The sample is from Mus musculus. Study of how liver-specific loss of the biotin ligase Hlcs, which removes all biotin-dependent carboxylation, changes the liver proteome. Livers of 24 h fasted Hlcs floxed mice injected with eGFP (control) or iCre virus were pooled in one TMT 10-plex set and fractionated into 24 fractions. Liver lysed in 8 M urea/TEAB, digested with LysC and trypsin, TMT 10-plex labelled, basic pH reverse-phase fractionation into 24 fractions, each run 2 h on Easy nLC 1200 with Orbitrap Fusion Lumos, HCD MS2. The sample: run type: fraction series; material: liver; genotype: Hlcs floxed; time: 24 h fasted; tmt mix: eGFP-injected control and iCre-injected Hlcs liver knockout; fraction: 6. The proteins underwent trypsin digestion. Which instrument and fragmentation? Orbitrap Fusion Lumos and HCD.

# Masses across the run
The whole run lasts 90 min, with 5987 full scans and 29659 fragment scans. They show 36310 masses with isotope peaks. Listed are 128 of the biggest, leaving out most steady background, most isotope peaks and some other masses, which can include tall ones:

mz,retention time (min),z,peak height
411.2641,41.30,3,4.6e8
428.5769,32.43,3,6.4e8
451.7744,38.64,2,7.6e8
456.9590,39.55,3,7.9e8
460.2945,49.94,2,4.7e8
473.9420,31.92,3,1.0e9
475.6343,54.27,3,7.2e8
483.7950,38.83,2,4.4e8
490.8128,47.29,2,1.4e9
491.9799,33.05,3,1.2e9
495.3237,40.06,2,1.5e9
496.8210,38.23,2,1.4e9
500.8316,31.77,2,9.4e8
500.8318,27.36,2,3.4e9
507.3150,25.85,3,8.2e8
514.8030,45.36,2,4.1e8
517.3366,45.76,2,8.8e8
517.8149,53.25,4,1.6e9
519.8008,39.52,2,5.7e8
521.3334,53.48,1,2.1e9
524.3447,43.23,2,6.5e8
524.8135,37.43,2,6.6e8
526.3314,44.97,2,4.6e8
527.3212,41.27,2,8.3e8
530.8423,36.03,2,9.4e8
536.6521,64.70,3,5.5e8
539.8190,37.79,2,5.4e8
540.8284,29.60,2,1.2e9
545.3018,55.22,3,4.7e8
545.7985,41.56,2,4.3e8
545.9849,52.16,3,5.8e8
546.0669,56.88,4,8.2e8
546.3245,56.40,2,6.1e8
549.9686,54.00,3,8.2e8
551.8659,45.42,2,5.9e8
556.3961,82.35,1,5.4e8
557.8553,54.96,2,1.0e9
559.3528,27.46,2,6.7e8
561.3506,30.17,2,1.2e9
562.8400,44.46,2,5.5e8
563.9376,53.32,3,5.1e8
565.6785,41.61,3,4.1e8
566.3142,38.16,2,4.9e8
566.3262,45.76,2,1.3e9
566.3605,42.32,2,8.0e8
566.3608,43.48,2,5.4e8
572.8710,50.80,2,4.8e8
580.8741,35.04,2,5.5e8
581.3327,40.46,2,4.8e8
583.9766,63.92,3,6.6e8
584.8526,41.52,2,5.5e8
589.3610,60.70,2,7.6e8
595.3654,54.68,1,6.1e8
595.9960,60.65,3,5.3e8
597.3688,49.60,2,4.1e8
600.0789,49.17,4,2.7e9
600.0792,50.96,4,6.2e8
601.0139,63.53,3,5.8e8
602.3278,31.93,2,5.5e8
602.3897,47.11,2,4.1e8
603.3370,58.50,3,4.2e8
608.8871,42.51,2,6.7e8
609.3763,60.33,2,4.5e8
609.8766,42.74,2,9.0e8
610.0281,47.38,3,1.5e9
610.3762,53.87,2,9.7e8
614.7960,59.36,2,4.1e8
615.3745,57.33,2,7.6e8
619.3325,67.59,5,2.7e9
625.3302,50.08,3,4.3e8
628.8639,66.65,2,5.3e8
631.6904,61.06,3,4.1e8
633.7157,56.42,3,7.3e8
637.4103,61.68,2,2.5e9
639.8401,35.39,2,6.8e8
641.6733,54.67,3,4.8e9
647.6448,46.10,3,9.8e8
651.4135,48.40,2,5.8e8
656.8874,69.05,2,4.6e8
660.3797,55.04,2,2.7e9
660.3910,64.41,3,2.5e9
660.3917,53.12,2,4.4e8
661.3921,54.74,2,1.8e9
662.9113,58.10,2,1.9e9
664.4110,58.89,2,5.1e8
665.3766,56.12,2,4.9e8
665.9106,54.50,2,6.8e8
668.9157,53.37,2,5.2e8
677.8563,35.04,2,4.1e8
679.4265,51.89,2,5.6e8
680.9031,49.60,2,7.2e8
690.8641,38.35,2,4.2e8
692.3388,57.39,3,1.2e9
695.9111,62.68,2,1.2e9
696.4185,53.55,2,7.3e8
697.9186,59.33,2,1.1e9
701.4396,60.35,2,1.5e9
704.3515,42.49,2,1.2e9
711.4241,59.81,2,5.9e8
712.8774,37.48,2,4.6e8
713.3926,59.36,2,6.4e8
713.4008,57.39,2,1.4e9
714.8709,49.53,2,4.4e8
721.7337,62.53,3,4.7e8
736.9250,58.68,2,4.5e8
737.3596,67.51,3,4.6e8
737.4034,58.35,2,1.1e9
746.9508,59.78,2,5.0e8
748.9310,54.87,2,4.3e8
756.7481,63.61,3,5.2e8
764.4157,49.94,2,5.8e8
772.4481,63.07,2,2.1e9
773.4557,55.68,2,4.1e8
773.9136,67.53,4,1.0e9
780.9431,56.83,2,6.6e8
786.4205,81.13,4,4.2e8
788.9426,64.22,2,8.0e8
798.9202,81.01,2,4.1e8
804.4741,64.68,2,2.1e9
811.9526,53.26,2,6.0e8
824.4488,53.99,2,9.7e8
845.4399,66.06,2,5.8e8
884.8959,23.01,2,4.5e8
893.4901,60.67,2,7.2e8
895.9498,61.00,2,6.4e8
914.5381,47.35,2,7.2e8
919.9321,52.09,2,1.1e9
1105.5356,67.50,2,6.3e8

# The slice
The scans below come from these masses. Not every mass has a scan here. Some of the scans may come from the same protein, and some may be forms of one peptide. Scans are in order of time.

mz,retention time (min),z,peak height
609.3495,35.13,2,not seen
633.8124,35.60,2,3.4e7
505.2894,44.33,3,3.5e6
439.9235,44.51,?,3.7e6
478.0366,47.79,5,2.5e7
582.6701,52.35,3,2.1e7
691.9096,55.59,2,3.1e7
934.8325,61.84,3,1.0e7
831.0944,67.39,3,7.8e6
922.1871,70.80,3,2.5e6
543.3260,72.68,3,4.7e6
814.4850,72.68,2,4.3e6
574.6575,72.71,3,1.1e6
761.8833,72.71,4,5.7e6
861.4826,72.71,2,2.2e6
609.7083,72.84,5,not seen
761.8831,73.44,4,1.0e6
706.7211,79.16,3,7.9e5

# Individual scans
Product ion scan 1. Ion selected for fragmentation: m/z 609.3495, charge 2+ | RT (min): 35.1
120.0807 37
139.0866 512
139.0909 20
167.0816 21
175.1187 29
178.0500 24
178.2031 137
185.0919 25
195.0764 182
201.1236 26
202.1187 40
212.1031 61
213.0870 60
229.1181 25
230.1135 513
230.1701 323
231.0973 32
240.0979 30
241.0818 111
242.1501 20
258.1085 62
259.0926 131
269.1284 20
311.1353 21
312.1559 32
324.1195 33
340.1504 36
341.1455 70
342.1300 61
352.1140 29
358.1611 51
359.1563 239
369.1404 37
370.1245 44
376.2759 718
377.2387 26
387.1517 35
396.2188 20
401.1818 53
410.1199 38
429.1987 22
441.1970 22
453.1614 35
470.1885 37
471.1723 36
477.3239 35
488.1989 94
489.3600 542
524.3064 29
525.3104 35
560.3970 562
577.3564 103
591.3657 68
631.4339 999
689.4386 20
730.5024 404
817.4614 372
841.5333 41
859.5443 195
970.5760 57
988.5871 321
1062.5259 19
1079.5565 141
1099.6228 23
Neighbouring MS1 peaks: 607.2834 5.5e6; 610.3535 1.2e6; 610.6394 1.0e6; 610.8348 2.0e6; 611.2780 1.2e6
What each peak is: y(1) +K(tmt) 376.28, y(2) +L 489.36, y(3) +A 560.40, y(4) +A 631.43, y(5) +V 730.50, y(6) +E 859.54, y(7) +E 988.59, b(2) +TQ 230.11, b(3) +E 359.16, b(4) +E 488.20, y(6)-H2O 841.53, y(7)-H2O 970.58, y(8)-NH3 1099.62, b(2)-H2O 212.10, b(2)-NH3 213.09, b(3)-H2O 341.15, b(3)-NH3 342.13, b(4)-H2O 470.19, b(4)-NH3 471.17, a(2) 202.12, EV-CO internal 201.12, EV internal 229.12, EE-CO internal 231.10, QE-H2O internal 240.10, EE-H2O internal 241.08, VAA internal 242.15, QE internal 258.11, EE internal 259.09, EEV-H2O internal 340.15, EEV internal 358.16, QEE-H2O internal 369.14, QEE internal 387.15, EEVA internal 429.20, whole tag 230.17
Best hit: TQEEVAALK(tmt)
Match confidence: 99%

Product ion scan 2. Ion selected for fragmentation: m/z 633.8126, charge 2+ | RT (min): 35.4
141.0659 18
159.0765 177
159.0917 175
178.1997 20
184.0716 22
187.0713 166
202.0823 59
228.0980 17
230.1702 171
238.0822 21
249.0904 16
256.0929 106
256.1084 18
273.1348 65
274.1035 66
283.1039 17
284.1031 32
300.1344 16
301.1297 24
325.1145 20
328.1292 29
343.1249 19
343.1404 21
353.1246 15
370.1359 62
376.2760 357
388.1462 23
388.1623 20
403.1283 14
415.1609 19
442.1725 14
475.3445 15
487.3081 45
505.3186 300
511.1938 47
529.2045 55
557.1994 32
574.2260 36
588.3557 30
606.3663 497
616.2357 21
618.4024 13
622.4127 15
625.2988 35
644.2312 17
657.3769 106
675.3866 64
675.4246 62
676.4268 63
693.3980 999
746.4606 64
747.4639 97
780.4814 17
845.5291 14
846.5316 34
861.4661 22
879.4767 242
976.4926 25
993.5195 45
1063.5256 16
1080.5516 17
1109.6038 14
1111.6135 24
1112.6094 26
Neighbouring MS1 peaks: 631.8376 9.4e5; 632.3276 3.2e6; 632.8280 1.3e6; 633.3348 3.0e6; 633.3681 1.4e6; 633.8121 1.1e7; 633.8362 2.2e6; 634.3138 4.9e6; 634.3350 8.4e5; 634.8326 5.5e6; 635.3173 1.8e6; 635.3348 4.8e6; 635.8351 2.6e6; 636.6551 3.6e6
What each peak is: y(1) +K(tmt) 376.28, y(2) +E 505.32, y(3) +T 606.37, y(4) +S 693.40, y(5) +W 879.48, y(6) +N 993.52, y(7) +S 1080.55, b(2) +DA 187.07, b(3) +S 274.10, b(4) +N 388.15, b(5) +W 574.23, y(2)-H2O 487.31, y(3)-H2O 588.36, y(4)-H2O 675.39, y(5)-H2O 861.47, y(6)-NH3 976.49, y(7)-NH3 1063.53, b(3)-H2O 256.09, b(4)-H2O 370.14, b(5)-NH3 557.20, b(6)-NH3 644.23, a(2) 159.08, prec-NH3^2 625.30, SN-H2O internal 184.07, SN internal 202.08, NW-CO internal 273.13, NW internal 301.13, SNW internal 388.16, imm W 159.09, whole tag 230.17
Best hit: DASNWSTEK(tmt)
Match confidence: 99%

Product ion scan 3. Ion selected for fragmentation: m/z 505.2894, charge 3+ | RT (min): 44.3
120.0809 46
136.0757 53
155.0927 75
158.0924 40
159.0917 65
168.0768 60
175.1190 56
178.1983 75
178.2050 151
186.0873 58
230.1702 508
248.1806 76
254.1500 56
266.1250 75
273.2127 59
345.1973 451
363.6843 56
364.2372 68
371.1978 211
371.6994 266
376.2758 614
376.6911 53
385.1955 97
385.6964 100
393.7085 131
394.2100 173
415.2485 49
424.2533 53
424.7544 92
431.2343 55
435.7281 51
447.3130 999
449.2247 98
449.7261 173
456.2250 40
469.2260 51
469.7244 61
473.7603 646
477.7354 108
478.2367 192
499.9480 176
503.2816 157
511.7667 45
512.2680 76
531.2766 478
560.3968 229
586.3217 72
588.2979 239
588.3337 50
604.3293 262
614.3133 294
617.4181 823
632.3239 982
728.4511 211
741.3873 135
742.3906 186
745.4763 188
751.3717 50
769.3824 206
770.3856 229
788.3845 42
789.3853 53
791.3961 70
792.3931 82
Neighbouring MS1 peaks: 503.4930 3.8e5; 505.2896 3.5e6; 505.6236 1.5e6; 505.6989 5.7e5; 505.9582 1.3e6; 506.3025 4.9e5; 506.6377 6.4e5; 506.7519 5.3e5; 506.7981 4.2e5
What each peak is: y(1) +K(tmt) 376.28, y(2) +A 447.31, y(3) +I 560.40, y(4) +G 617.42, y(5) +Q 745.48, b(1) +(tmt)-D 345.20, b(2) +W 531.28, b(3) +T 632.32, b(4) +H 769.38, b(4)^2 385.20, b(5)^2 +Q 449.22, b(6)^2 +G 477.74, y(5)-NH3 728.45, b(3)-H2O 614.31, b(4)-H2O 751.37, b(6)-NH3^2 469.23, a(2) 503.28, a(3) 604.33, a(4) 741.39, QG-CO internal 158.09, QG internal 186.09, HQ internal 266.13, imm W 159.09, whole tag 230.17
Best hit: (tmt)-DWTHQGIAK(tmt)
Match confidence: 99%

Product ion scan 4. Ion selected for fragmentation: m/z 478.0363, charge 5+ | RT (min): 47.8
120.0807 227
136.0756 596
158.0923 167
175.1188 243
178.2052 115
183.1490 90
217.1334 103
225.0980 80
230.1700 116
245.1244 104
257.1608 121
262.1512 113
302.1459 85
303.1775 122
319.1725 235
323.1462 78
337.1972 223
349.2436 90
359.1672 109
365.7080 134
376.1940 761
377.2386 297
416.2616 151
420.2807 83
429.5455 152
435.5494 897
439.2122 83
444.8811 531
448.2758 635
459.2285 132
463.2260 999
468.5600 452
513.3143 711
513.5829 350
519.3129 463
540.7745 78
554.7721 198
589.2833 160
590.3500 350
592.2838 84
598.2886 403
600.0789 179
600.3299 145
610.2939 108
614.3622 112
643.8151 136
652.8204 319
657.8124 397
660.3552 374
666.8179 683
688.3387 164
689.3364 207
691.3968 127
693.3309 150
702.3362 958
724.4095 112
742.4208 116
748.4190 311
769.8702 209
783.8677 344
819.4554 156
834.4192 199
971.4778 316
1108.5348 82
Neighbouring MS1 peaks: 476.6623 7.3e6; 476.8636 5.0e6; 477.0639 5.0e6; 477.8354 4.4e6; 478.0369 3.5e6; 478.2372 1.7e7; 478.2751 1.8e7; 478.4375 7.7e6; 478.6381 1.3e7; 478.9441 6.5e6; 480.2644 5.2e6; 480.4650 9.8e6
What each peak is: y(1) +R 175.12, y(2) +S 262.15, y(3) +G 319.17, y(4) +G 376.19, y(5) +S 463.23, y(6) +F 610.29, b(1) +(tmt)-F 377.24, b(2) +A 448.28, b(4) +PD 660.36, b(6) +SS 834.42, b(7) +H 971.48, b(8) +H 1108.53, b(8)^2 554.77, b(9)^2 +S 598.29, b(10)^2 +H 666.82, b(10)^3 444.88, b(11)^2 +A 702.34, b(11)^3 468.56, b(12)^2 +Y 783.87, y(1)-NH3 158.09, y(2)-NH3 245.12, y(3)-NH3 302.15, y(4)-NH3 359.17, y(6)-H2O 592.28, y(7)-H2O 689.34, b(9)-H2O^2 589.28, b(10)-H2O^2 657.81, b(11)-H2O^2 693.33, a(1) 349.24, a(2) 420.28, SH internal 225.10, imm F 120.08, imm Y 136.08, whole tag 230.17
Best hit: (tmt)-FAPDSSHHSHAYLPFSGGSR
Match confidence: 99%
Further peaks fit a co-eluting peptide: (tmt)-FAAATGATPIAGR, charge 3, m/z 478.28; its peaks: y(3) 303.18, y(4) 416.26, y(5) 513.31, b(3) 519.31, b(4) 590.35, y(6) 614.36, b(5) 691.40, y(8) 742.42, b(6) 748.42, b(7) 819.46

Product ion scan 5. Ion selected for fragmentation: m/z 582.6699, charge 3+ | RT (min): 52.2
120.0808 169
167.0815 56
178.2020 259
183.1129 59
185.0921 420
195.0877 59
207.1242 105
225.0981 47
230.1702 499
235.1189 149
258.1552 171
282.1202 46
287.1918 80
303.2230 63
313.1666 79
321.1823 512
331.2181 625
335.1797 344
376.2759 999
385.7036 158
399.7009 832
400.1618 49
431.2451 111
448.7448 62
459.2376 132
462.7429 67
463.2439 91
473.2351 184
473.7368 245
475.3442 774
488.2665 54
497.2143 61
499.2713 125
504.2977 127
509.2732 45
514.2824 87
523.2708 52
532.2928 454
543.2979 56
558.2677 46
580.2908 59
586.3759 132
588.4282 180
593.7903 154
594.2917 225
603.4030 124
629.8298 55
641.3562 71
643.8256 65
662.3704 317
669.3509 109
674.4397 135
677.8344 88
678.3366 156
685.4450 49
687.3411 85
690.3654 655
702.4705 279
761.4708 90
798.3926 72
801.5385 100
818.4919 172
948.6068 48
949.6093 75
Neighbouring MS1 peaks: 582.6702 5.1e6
What each peak is: y(1) +K(tmt) 376.28, y(2) +V 475.34, y(3) +L 588.43, y(4) +N 702.47, y(5) +V 801.54, y(6) +F 948.61, b(2) +(tmt)-SN 431.25, b(3) +T 532.29, b(4) +H 669.35, b(4)^2 335.18, b(5) +E 798.39, b(5)^2 399.70, b(6)^2 +F 473.24, y(4)-NH3 685.45, b(3)-H2O 514.28, a(3) 504.30, a(4) 641.36, imm F 120.08, whole tag 230.17
Best hit: (tmt)-SNTHEFVNLVK(tmt)
Match confidence: 99%

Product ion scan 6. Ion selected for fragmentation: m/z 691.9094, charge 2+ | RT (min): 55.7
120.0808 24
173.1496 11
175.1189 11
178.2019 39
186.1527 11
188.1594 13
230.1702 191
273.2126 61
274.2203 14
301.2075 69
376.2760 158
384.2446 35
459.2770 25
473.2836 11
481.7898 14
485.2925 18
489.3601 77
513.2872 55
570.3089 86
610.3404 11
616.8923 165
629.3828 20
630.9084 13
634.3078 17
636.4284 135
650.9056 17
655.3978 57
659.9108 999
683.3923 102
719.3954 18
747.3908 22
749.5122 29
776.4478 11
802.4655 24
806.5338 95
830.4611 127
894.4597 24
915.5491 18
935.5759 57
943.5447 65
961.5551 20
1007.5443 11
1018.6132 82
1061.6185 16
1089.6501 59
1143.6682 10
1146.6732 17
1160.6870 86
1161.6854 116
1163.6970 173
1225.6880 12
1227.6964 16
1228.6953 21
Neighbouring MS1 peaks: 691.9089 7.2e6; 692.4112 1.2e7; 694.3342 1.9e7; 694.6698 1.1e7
What each peak is: y(1) +K(tmt) 376.28, y(2) +I 489.36, y(3) +F 636.43, y(4) +I 749.51, y(5) +G 806.53, y(6) +E 935.58, b(1) +(tmt)-A 301.21, b(4) +M(ox)EG 634.31, b(5) +I 747.39, b(6) +F 894.46, b(7) +I 1007.54, y(7)-CH4SO 1018.61, b(2)-CH4SO 384.24, b(3)-CH4SO 513.29, b(4)-CH4SO 570.31, b(6)-CH4SO 830.46, b(7)-CH4SO 943.54, a(1) 273.21, a(5) 719.40, prec-CH4SO^2 659.91, prec-NH3^2 683.39, imm F 120.08, whole tag 230.17
Best hit: (tmt)-AM(ox)EGIFIK(tmt)
Match confidence: 90%

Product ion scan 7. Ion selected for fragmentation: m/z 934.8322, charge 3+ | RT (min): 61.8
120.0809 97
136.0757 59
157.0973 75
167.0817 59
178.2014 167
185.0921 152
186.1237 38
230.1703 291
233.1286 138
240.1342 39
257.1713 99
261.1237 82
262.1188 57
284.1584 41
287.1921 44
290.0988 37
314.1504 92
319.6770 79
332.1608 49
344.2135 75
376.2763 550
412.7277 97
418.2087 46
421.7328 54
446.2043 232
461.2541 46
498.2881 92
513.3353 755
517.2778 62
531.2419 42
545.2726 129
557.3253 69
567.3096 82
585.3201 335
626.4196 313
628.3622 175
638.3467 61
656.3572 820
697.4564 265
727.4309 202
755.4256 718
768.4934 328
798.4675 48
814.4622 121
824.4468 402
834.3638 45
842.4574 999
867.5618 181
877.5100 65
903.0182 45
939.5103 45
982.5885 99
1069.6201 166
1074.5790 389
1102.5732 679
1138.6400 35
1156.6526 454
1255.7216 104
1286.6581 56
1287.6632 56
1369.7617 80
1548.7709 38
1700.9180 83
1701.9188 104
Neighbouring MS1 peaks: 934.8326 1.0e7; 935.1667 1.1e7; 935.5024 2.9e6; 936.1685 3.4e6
What each peak is: y(1) +K(tmt) 376.28, y(2) +H 513.34, y(2)^2 257.17, y(3) +L 626.42, y(4) +A 697.46, y(5) +A 768.49, y(6) +V 867.56, y(7) +D 982.59, y(8) +S 1069.62, y(9) +S 1156.65, y(10) +V 1255.72, y(10)^2 628.36, y(11) +N 1369.76, y(14) +PSF 1700.92, b(1) +(tmt)-G 287.19, b(2) +G 344.21, b(4) +PG 498.29, b(5) +S 585.32, b(6) +A 656.36, b(7) +V 755.43, b(8) +S 842.46, b(9) +P 939.51, b(10) +Y 1102.57, b(12) +PS 1286.66, y(9)-H2O 1138.64, b(5)-H2O 567.31, b(6)-H2O 638.35, b(8)-H2O 824.45, a(5) 557.33, a(7) 727.43, a(8) 814.46, a(10) 1074.58, SP-CO internal 157.10, SP-H2O internal 167.08, SP internal 185.09, PY-CO internal 233.13, PY internal 261.12, FN internal 262.12, VSP internal 284.16, SSD internal 290.10, PSF-H2O internal 314.15, PSF internal 332.16, PSFN internal 446.20, PSFNV internal 545.27, imm F 120.08, imm Y 136.08, whole tag 230.17, b(12)+i 1287.66, y(14)+i 1701.92
Best hit: (tmt)-GGPGSAVSPYPSFNVSSDVAALHK(tmt)
Match confidence: 99%

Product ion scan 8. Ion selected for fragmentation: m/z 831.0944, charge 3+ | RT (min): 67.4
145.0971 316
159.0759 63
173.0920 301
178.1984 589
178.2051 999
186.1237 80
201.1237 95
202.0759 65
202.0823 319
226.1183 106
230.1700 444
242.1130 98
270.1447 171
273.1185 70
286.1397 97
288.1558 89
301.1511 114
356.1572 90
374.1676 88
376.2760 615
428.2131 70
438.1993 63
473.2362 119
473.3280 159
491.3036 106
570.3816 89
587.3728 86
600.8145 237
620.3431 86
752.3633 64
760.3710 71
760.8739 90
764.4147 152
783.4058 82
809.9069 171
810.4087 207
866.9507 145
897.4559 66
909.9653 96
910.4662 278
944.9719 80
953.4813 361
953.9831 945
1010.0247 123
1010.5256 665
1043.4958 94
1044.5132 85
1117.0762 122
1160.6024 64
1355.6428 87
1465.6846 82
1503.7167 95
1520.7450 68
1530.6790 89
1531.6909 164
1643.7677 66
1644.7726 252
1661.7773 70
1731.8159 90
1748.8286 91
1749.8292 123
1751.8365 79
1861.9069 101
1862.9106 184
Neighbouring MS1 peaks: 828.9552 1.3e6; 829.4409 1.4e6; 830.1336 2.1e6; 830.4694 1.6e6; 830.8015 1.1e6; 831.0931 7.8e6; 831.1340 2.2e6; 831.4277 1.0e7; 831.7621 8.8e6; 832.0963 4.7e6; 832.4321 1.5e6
What each peak is: y(1) +K(tmt) 376.28, y(2) +D 491.30, y(3) +E 620.34, y(4) +Y 783.41, y(5) +N 897.46, y(6) +F 1044.51, y(7)^2 +R 600.81, y(11)^2 809.91, y(13)^2 +SI 909.97, y(14)^2 +S 953.48, y(15)^2 +I 1010.02, b(2) +TA 173.09, b(4) +SN 374.17, b(5) +V 473.24, y(9)-NH3 1355.64, y(14)-NH3^2 944.97, b(3)-H2O 242.11, b(4)-H2O 356.16, a(2) 145.10, ISS-H2O internal 270.14, ASN internal 273.12, ISS internal 288.16, SNV internal 301.15, whole tag 230.17, y(11)^2+i 810.41
Best hit: TASNVISSIVFGDRFNYEDK(tmt)
Match confidence: 99%

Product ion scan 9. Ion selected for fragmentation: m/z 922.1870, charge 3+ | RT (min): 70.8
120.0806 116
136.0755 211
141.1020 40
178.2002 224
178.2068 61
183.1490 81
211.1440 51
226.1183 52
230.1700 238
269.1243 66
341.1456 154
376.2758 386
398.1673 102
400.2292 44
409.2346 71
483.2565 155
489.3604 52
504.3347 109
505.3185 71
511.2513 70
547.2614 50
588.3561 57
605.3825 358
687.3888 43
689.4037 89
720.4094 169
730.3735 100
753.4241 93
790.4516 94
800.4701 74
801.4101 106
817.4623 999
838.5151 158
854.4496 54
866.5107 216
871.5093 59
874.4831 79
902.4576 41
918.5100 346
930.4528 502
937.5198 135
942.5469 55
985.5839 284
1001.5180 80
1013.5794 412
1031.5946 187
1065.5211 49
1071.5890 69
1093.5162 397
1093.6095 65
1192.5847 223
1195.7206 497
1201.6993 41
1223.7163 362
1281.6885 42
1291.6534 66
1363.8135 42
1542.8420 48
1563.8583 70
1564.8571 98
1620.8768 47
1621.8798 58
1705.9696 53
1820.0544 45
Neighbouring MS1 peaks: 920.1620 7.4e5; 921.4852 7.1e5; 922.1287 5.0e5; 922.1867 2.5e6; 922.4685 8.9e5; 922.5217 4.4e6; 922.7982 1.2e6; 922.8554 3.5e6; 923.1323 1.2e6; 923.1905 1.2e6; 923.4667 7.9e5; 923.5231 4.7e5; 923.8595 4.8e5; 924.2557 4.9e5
What each peak is: y(1) +K(tmt) 376.28, y(2) +Q 504.33, y(3) +T 605.38, y(4) +D 720.41, y(5) +P 817.46, y(5)^2 409.23, y(6) +T 918.51, y(7) +L 1031.59, y(9) +GL 1201.70, b(7) 753.42, b(8) +I 866.51, b(9) +F 1013.58, b(11) +PL 1223.72, b(15) 1563.86, b(16) +G 1620.88, y(3)-NH3 588.36, y(5)-H2O^2 400.23, b(2)-NH3 269.12, b(10)-NH3 1093.61, b(21)-H2O^2 1071.59, a(8) 838.52, a(9) 985.58, a(11) 1195.72, PI-CO internal 183.15, PI internal 211.14, PAG internal 226.12, PAGD internal 341.15, PAGDG internal 398.17, PAGDGL internal 511.25, imm F 120.08, whole tag 230.17, b(15)+i 1564.86, b(16)+i 1621.88
Best hit: ERPISLGIFPLPAGDGLLTPDTQK(tmt)
Match confidence: 99%

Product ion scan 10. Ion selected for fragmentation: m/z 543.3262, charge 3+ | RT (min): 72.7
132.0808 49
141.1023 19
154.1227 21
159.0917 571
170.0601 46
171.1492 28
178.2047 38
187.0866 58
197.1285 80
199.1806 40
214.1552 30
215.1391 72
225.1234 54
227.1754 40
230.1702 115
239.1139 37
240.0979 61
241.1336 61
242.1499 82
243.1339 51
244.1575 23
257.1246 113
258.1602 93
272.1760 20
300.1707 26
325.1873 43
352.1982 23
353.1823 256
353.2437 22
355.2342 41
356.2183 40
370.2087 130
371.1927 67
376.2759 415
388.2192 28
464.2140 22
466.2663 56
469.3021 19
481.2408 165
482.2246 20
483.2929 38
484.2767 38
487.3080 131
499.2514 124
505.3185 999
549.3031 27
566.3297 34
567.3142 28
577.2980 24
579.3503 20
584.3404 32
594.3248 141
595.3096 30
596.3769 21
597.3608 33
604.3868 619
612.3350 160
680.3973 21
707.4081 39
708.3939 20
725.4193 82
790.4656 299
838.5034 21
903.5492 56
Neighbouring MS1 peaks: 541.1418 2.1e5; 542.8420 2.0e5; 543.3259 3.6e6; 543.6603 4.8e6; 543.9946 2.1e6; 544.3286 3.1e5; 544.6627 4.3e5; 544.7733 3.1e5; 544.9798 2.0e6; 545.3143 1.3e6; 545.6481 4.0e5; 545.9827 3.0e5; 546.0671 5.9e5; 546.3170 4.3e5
What each peak is: y(1) +K(tmt) 376.28, y(2) +E 505.32, y(3) +V 604.39, y(4) +W 790.47, y(5) +I 903.55, b(2) +EL 243.13, b(3) +Q 371.19, b(4) +Q 499.25, b(5) +I 612.34, b(6) +L 725.42, b(7) +I 838.50, y(2)-H2O 487.31, y(2)-H2O^2 244.16, b(2)-H2O 225.12, b(3)-H2O 353.18, b(4)-H2O 481.24, b(4)-NH3 482.22, b(5)-H2O 594.32, b(5)-NH3 595.31, b(6)-H2O 707.41, b(6)-NH3 708.39, a(2) 215.14, a(5) 584.34, IL-CO internal 199.18, LQ-CO internal 214.16, IL internal 227.18, LQ internal 242.15, QQ internal 257.12, IW-CO internal 272.18, IW internal 300.17, QIL internal 355.23, LQQ internal 370.21, LQQI internal 483.29, imm W 159.09, whole tag 230.17
Best hit: ELQQILIWVEK(tmt)
Match confidence: 99%

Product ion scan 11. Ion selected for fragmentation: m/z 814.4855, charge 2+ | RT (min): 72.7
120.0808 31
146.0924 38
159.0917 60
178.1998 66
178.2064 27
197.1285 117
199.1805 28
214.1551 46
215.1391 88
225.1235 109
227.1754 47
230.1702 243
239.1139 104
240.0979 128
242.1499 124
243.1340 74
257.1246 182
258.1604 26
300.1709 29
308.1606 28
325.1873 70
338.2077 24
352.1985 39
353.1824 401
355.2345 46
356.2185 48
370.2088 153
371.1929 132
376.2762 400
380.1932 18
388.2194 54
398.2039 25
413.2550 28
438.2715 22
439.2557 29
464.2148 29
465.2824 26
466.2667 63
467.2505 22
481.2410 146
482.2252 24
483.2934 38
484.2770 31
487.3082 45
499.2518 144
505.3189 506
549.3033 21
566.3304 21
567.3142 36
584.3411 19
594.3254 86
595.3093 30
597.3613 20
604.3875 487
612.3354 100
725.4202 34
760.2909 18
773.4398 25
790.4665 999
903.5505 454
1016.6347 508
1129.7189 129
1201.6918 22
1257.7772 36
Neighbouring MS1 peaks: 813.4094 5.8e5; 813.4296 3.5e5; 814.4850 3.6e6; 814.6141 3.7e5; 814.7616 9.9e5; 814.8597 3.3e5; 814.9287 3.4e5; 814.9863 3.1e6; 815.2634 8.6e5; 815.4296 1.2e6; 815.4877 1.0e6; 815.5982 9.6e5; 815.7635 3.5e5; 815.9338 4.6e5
Same neutral mass as scan 10, at another charge and at about the same time. Recurring here: that scan's b(4), b(5), b(6), y(1), y(2), y(3), y(4) and y(5).
What each peak is: y(1) +K(tmt) 376.28, y(2) +E 505.32, y(3) +V 604.39, y(4) +W 790.47, y(5) +I 903.55, y(6) +L 1016.63, y(7) +I 1129.72, y(8) +Q 1257.78, b(2) +EL 243.13, b(3) +Q 371.19, b(4) +Q 499.25, b(5) +I 612.34, b(6) +L 725.42, y(2)-H2O 487.31, y(4)-NH3 773.44, b(2)-H2O 225.12, b(3)-H2O 353.18, b(4)-H2O 481.24, b(4)-NH3 482.23, b(5)-H2O 594.33, b(5)-NH3 595.31, a(2) 215.14, a(5) 584.34, IL-CO internal 199.18, LQ-CO internal 214.16, IL internal 227.18, LQ internal 242.15, QQ internal 257.12, IW internal 300.17, QIL internal 355.23, LQQ internal 370.21, LIW internal 413.26, LQQI internal 483.29, imm W 159.09, whole tag 230.17
Best hit: ELQQILIWVEK(tmt)
Match confidence: 99%

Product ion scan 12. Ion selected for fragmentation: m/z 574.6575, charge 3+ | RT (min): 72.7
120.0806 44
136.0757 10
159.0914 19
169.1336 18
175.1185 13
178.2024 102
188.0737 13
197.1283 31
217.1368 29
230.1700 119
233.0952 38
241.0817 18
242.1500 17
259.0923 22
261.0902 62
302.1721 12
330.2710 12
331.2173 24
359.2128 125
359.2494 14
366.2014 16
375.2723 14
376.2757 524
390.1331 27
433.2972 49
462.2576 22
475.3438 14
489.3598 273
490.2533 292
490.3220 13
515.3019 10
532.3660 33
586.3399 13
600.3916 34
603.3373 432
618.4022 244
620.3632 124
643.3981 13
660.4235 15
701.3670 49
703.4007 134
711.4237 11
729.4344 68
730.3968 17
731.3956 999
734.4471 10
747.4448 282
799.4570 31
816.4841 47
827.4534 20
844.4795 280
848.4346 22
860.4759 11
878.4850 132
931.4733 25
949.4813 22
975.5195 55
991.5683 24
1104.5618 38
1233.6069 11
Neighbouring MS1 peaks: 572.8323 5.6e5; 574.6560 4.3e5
What each peak is: y(1) +K(tmt) 376.28, y(2) +I 489.36, y(3) +E 618.40, y(4) +E 747.44, y(5) +M 878.49, y(6) +I 991.57, b(1) +(tmt)-E 359.21, b(2) +M 490.25, b(3) +L 603.34, b(4) +Q 731.40, b(5) +I 844.48, b(6) +M 975.52, b(7) +E 1104.56, b(8) +E 1233.61, y(1)-NH3 359.25, y(3)-H2O 600.39, y(4)-H2O 729.43, y(5)-H2O 860.48, b(5)-NH3 827.45, a(1) 331.22, a(2) 462.26, a(4) 703.40, a(5) 816.48, ME-CO internal 233.10, EE-H2O internal 241.08, LQ internal 242.15, EE internal 259.09, ME internal 261.09, MEE internal 390.13, whole tag 230.17
Best hit: (tmt)-EMLQIMEEIK(tmt)
Match confidence: 99%

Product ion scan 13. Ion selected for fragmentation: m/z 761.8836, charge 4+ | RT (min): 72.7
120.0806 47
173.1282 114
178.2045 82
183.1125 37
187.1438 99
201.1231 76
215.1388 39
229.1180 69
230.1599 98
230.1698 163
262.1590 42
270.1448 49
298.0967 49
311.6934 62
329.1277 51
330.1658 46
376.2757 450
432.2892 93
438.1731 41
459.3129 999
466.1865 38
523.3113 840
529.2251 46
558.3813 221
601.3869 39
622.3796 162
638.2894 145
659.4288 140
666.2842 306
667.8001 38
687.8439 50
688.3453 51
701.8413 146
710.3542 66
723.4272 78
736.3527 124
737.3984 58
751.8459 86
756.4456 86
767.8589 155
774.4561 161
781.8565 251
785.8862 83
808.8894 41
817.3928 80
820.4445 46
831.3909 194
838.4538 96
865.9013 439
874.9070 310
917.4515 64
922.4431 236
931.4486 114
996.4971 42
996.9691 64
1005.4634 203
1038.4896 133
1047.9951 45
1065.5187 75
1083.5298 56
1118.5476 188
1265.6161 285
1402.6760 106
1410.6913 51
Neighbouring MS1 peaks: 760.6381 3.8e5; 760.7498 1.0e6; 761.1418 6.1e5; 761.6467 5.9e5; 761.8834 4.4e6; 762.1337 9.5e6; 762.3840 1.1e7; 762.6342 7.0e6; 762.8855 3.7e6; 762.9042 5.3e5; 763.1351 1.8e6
What each peak is: y(1) +K(tmt) 376.28, y(2) +M(ox) 523.31, y(2)^2 262.16, y(3) +V 622.38, y(3)^2 311.69, y(4) +T 723.43, y(5) +D 838.45, b(2) +LD 229.12, b(5) +GQD 529.23, b(6) +H 666.28, b(9) +PLE 1005.46, b(10) +I 1118.55, b(11) +F 1265.62, b(12) +H 1402.68, b(12)^2 701.84, b(13)^2 +C(cam) 781.86, b(14)^2 +V 831.39, b(15)^2 +S 874.91, b(16)^2 +L 931.45, b(17)^2 +M 996.97, b(19)^3 +TL 736.35, y(2)-CH4SO 459.31, y(2)-CH4SO^2 230.16, y(3)-CH4SO 558.38, y(4)-CH4SO 659.43, y(5)-CH4SO 774.46, y(5)-H2O 820.44, b(15)-H2O^2 865.90, b(16)-H2O^2 922.44, b(18)-H2O^2 1038.49, a(2) 201.12, a(6) 638.29, TL-CO internal 187.14, TL internal 215.14, HC(cam) internal 298.10, TLD internal 330.17, GQDH internal 438.17, PLEIFH internal 737.40, imm F 120.08, whole tag 230.17
Best hit: LDGQDHPLEIFHC(cam)VSLMTLDTVM(ox)K(tmt)
Match confidence: 99%

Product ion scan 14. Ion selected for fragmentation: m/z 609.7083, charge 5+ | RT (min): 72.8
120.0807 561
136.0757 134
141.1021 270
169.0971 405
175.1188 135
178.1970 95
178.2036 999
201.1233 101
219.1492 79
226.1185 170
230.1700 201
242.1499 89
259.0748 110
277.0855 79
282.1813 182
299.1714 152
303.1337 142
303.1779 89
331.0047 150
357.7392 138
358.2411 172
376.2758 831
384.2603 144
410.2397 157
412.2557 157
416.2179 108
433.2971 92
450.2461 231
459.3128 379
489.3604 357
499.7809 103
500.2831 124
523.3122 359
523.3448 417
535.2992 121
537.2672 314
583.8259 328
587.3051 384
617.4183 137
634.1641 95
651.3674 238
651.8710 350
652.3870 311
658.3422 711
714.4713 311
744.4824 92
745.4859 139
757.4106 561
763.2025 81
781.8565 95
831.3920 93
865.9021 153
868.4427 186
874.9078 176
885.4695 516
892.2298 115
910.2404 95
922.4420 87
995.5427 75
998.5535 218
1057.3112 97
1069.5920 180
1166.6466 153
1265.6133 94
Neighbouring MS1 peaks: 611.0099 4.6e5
The same neutral mass as scan 13, in a different charge state and at about the same time. Shared peaks include scan 13's b(11), b(13)^2, b(14)^2, b(15)^2, y(1) and y(2).
What each peak is: y(1) +K(tmt) 376.28, y(2) +M(ox) 523.31, b(11) 1265.61, b(13)^2 +HC(cam) 781.86, b(14)^2 +V 831.39, b(15)^2 +S 874.91, y(2)-CH4SO 459.31, y(3)-NH3^2 303.18, b(15)-H2O^2 865.90, b(16)-H2O^2 922.44, a(2) 201.12, imm F 120.08, whole tag 230.17
Best hit: LDGQDHPLEIFHC(cam)VSLMTLDTVM(ox)K(tmt)
Match confidence: 85%
Runners-up: none of these 15%

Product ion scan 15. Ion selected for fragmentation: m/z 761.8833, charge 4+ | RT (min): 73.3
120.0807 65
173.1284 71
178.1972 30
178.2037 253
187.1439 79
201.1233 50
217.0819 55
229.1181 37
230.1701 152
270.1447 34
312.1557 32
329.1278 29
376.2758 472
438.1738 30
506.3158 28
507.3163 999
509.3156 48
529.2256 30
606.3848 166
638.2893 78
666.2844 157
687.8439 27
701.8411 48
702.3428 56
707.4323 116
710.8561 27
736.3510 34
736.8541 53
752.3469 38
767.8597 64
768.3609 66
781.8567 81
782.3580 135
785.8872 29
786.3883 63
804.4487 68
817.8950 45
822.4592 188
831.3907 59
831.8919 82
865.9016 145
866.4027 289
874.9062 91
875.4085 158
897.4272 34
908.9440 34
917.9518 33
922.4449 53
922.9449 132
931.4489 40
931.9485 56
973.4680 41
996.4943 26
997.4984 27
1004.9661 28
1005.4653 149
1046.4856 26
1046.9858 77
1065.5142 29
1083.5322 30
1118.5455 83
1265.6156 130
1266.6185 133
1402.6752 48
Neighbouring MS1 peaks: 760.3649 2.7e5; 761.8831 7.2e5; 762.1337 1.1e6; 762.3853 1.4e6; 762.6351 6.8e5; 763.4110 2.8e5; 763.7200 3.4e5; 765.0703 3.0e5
Same neutral mass as scan 14, at another charge and at about the same time. A modification may sit on another residue here, which would move the fragments between the two sites. Recurring here: that scan's b(11), b(13)^2, b(14)^2, b(15)^2 and y(1).
What each peak is: y(1) +K(tmt) 376.28, y(2) +M 507.32, y(3) +V 606.38, y(4) +T 707.43, y(5) +D 822.46, b(2) +LD 229.12, b(5) +GQD 529.23, b(6) +H 666.28, b(9) +PLE 1005.47, b(10) +I 1118.55, b(11) +F 1265.62, b(12) +H 1402.68, b(12)^2 701.84, b(13)^2 +C(cam) 781.86, b(14)^2 +V 831.39, b(15)^2 +S 874.91, b(16)^2 +L 931.45, b(17)^2 +M(ox) 1004.97, y(5)-H2O 804.45, b(15)-H2O^2 865.90, b(16)-H2O^2 922.44, b(18)-H2O^2 1046.49, b(18)-NH3^2 1046.99, a(2) 201.12, a(6) 638.29, DT internal 217.08, GQDH internal 438.17, imm F 120.08, whole tag 230.17, b(12)^2+i 702.34, b(13)^2+i 782.36, b(14)^2+i 831.89, b(15)-H2O^2+i 866.40, b(15)^2+i 875.41, b(16)^2+i 931.95, b(11)+i 1266.62
Best hit: LDGQDHPLEIFHC(cam)VSLM(ox)TLDTVMK(tmt)
Match confidence: 99%

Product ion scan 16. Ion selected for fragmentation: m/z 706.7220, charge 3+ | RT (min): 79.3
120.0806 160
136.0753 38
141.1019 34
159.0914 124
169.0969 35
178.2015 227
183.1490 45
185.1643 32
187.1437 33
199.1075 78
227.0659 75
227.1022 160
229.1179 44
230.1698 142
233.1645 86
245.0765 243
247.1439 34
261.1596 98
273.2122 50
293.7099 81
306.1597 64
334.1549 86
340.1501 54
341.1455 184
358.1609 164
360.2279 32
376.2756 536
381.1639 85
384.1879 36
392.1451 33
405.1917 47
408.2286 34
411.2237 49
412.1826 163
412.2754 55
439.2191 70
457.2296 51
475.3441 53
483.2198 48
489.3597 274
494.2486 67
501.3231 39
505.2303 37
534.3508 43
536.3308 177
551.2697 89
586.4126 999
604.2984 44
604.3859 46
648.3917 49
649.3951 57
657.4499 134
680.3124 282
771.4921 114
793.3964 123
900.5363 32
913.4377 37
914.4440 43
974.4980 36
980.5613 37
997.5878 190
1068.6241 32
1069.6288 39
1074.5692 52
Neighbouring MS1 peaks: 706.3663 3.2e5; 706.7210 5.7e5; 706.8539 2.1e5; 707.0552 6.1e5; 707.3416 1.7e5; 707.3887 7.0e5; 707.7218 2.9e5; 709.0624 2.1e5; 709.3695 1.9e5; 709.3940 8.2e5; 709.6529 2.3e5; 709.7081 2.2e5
What each peak is: y(1) +K(tmt) 376.28, y(2) +L 489.36, y(3) +P 586.41, y(3)^2 293.71, y(4) +A 657.45, y(5) +N 771.49, y(6) +E 900.54, y(7) +P 997.59, y(8) +A 1068.62, b(2) +ED 245.08, b(3) +L 358.16, b(4) +V 457.23, b(5) +F 604.30, y(7)-NH3 980.56, b(2)-H2O 227.07, b(3)-H2O 340.15, b(4)-H2O 439.22, AP-CO internal 141.10, AP internal 169.10, PE-CO internal 199.11, PE internal 227.10, DL internal 229.12, FI-CO internal 233.16, VF internal 247.14, FI internal 261.16, FW-CO internal 306.16, FW internal 334.15, PEN internal 341.15, LVF internal 360.23, FWA internal 405.19, FIF internal 408.23, APEN internal 412.18, imm F 120.08, imm W 159.09, whole tag 230.17, y(8)+i 1069.63
Best hit: EDLVFIFWAPENAPLK(tmt)
Match confidence: 99%

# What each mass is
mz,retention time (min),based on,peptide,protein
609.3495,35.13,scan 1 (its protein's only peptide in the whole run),TQEEVAALK(tmt),Erc1 (rests on one peptide)
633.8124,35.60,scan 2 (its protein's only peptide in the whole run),DASNWSTEK(tmt),Ahsa1 (rests on one peptide)
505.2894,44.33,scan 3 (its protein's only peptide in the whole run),(tmt)-DWTHQGIAK(tmt),Lpin1 (rests on one peptide)
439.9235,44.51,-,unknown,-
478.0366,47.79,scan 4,(tmt)-FAPDSSHHSHAYLPFSGGSR,Cyp4a14
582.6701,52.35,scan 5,(tmt)-SNTHEFVNLVK(tmt),Vps26a
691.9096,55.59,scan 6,(tmt)-AM(ox)EGIFIK(tmt),-
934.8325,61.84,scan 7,(tmt)-GGPGSAVSPYPSFNVSSDVAALHK(tmt),Anxa1
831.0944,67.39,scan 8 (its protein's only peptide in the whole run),TASNVISSIVFGDRFNYEDK(tmt),Cyp2a12 (rests on one peptide)
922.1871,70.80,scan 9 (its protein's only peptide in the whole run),ERPISLGIFPLPAGDGLLTPDTQK(tmt),Spag9 (rests on one peptide)
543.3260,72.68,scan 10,ELQQILIWVEK(tmt),Cyp4a14
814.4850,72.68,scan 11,ELQQILIWVEK(tmt),Cyp4a14
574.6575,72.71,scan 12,(tmt)-EMLQIMEEIK(tmt),Agxt
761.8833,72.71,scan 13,LDGQDHPLEIFHC(cam)VSLMTLDTVM(ox)K(tmt),Cyp4a14
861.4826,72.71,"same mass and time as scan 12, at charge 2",(tmt)-EMLQIMEEIK(tmt),Agxt
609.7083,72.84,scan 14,LDGQDHPLEIFHC(cam)VSLMTLDTVM(ox)K(tmt),Cyp4a14
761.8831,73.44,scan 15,LDGQDHPLEIFHC(cam)VSLM(ox)TLDTVMK(tmt),Cyp4a14
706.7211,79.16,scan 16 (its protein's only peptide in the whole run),EDLVFIFWAPENAPLK(tmt),Cfl1 (rests on one peptide)

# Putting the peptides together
- Scans 4, 10, 11, 13, 14 and 15: 3 peptides of Cytochrome P450 4A14 (Cyp4a14, O35728). These scans cover residues 68-78, 173-196 and 433-452 of its 507 residues.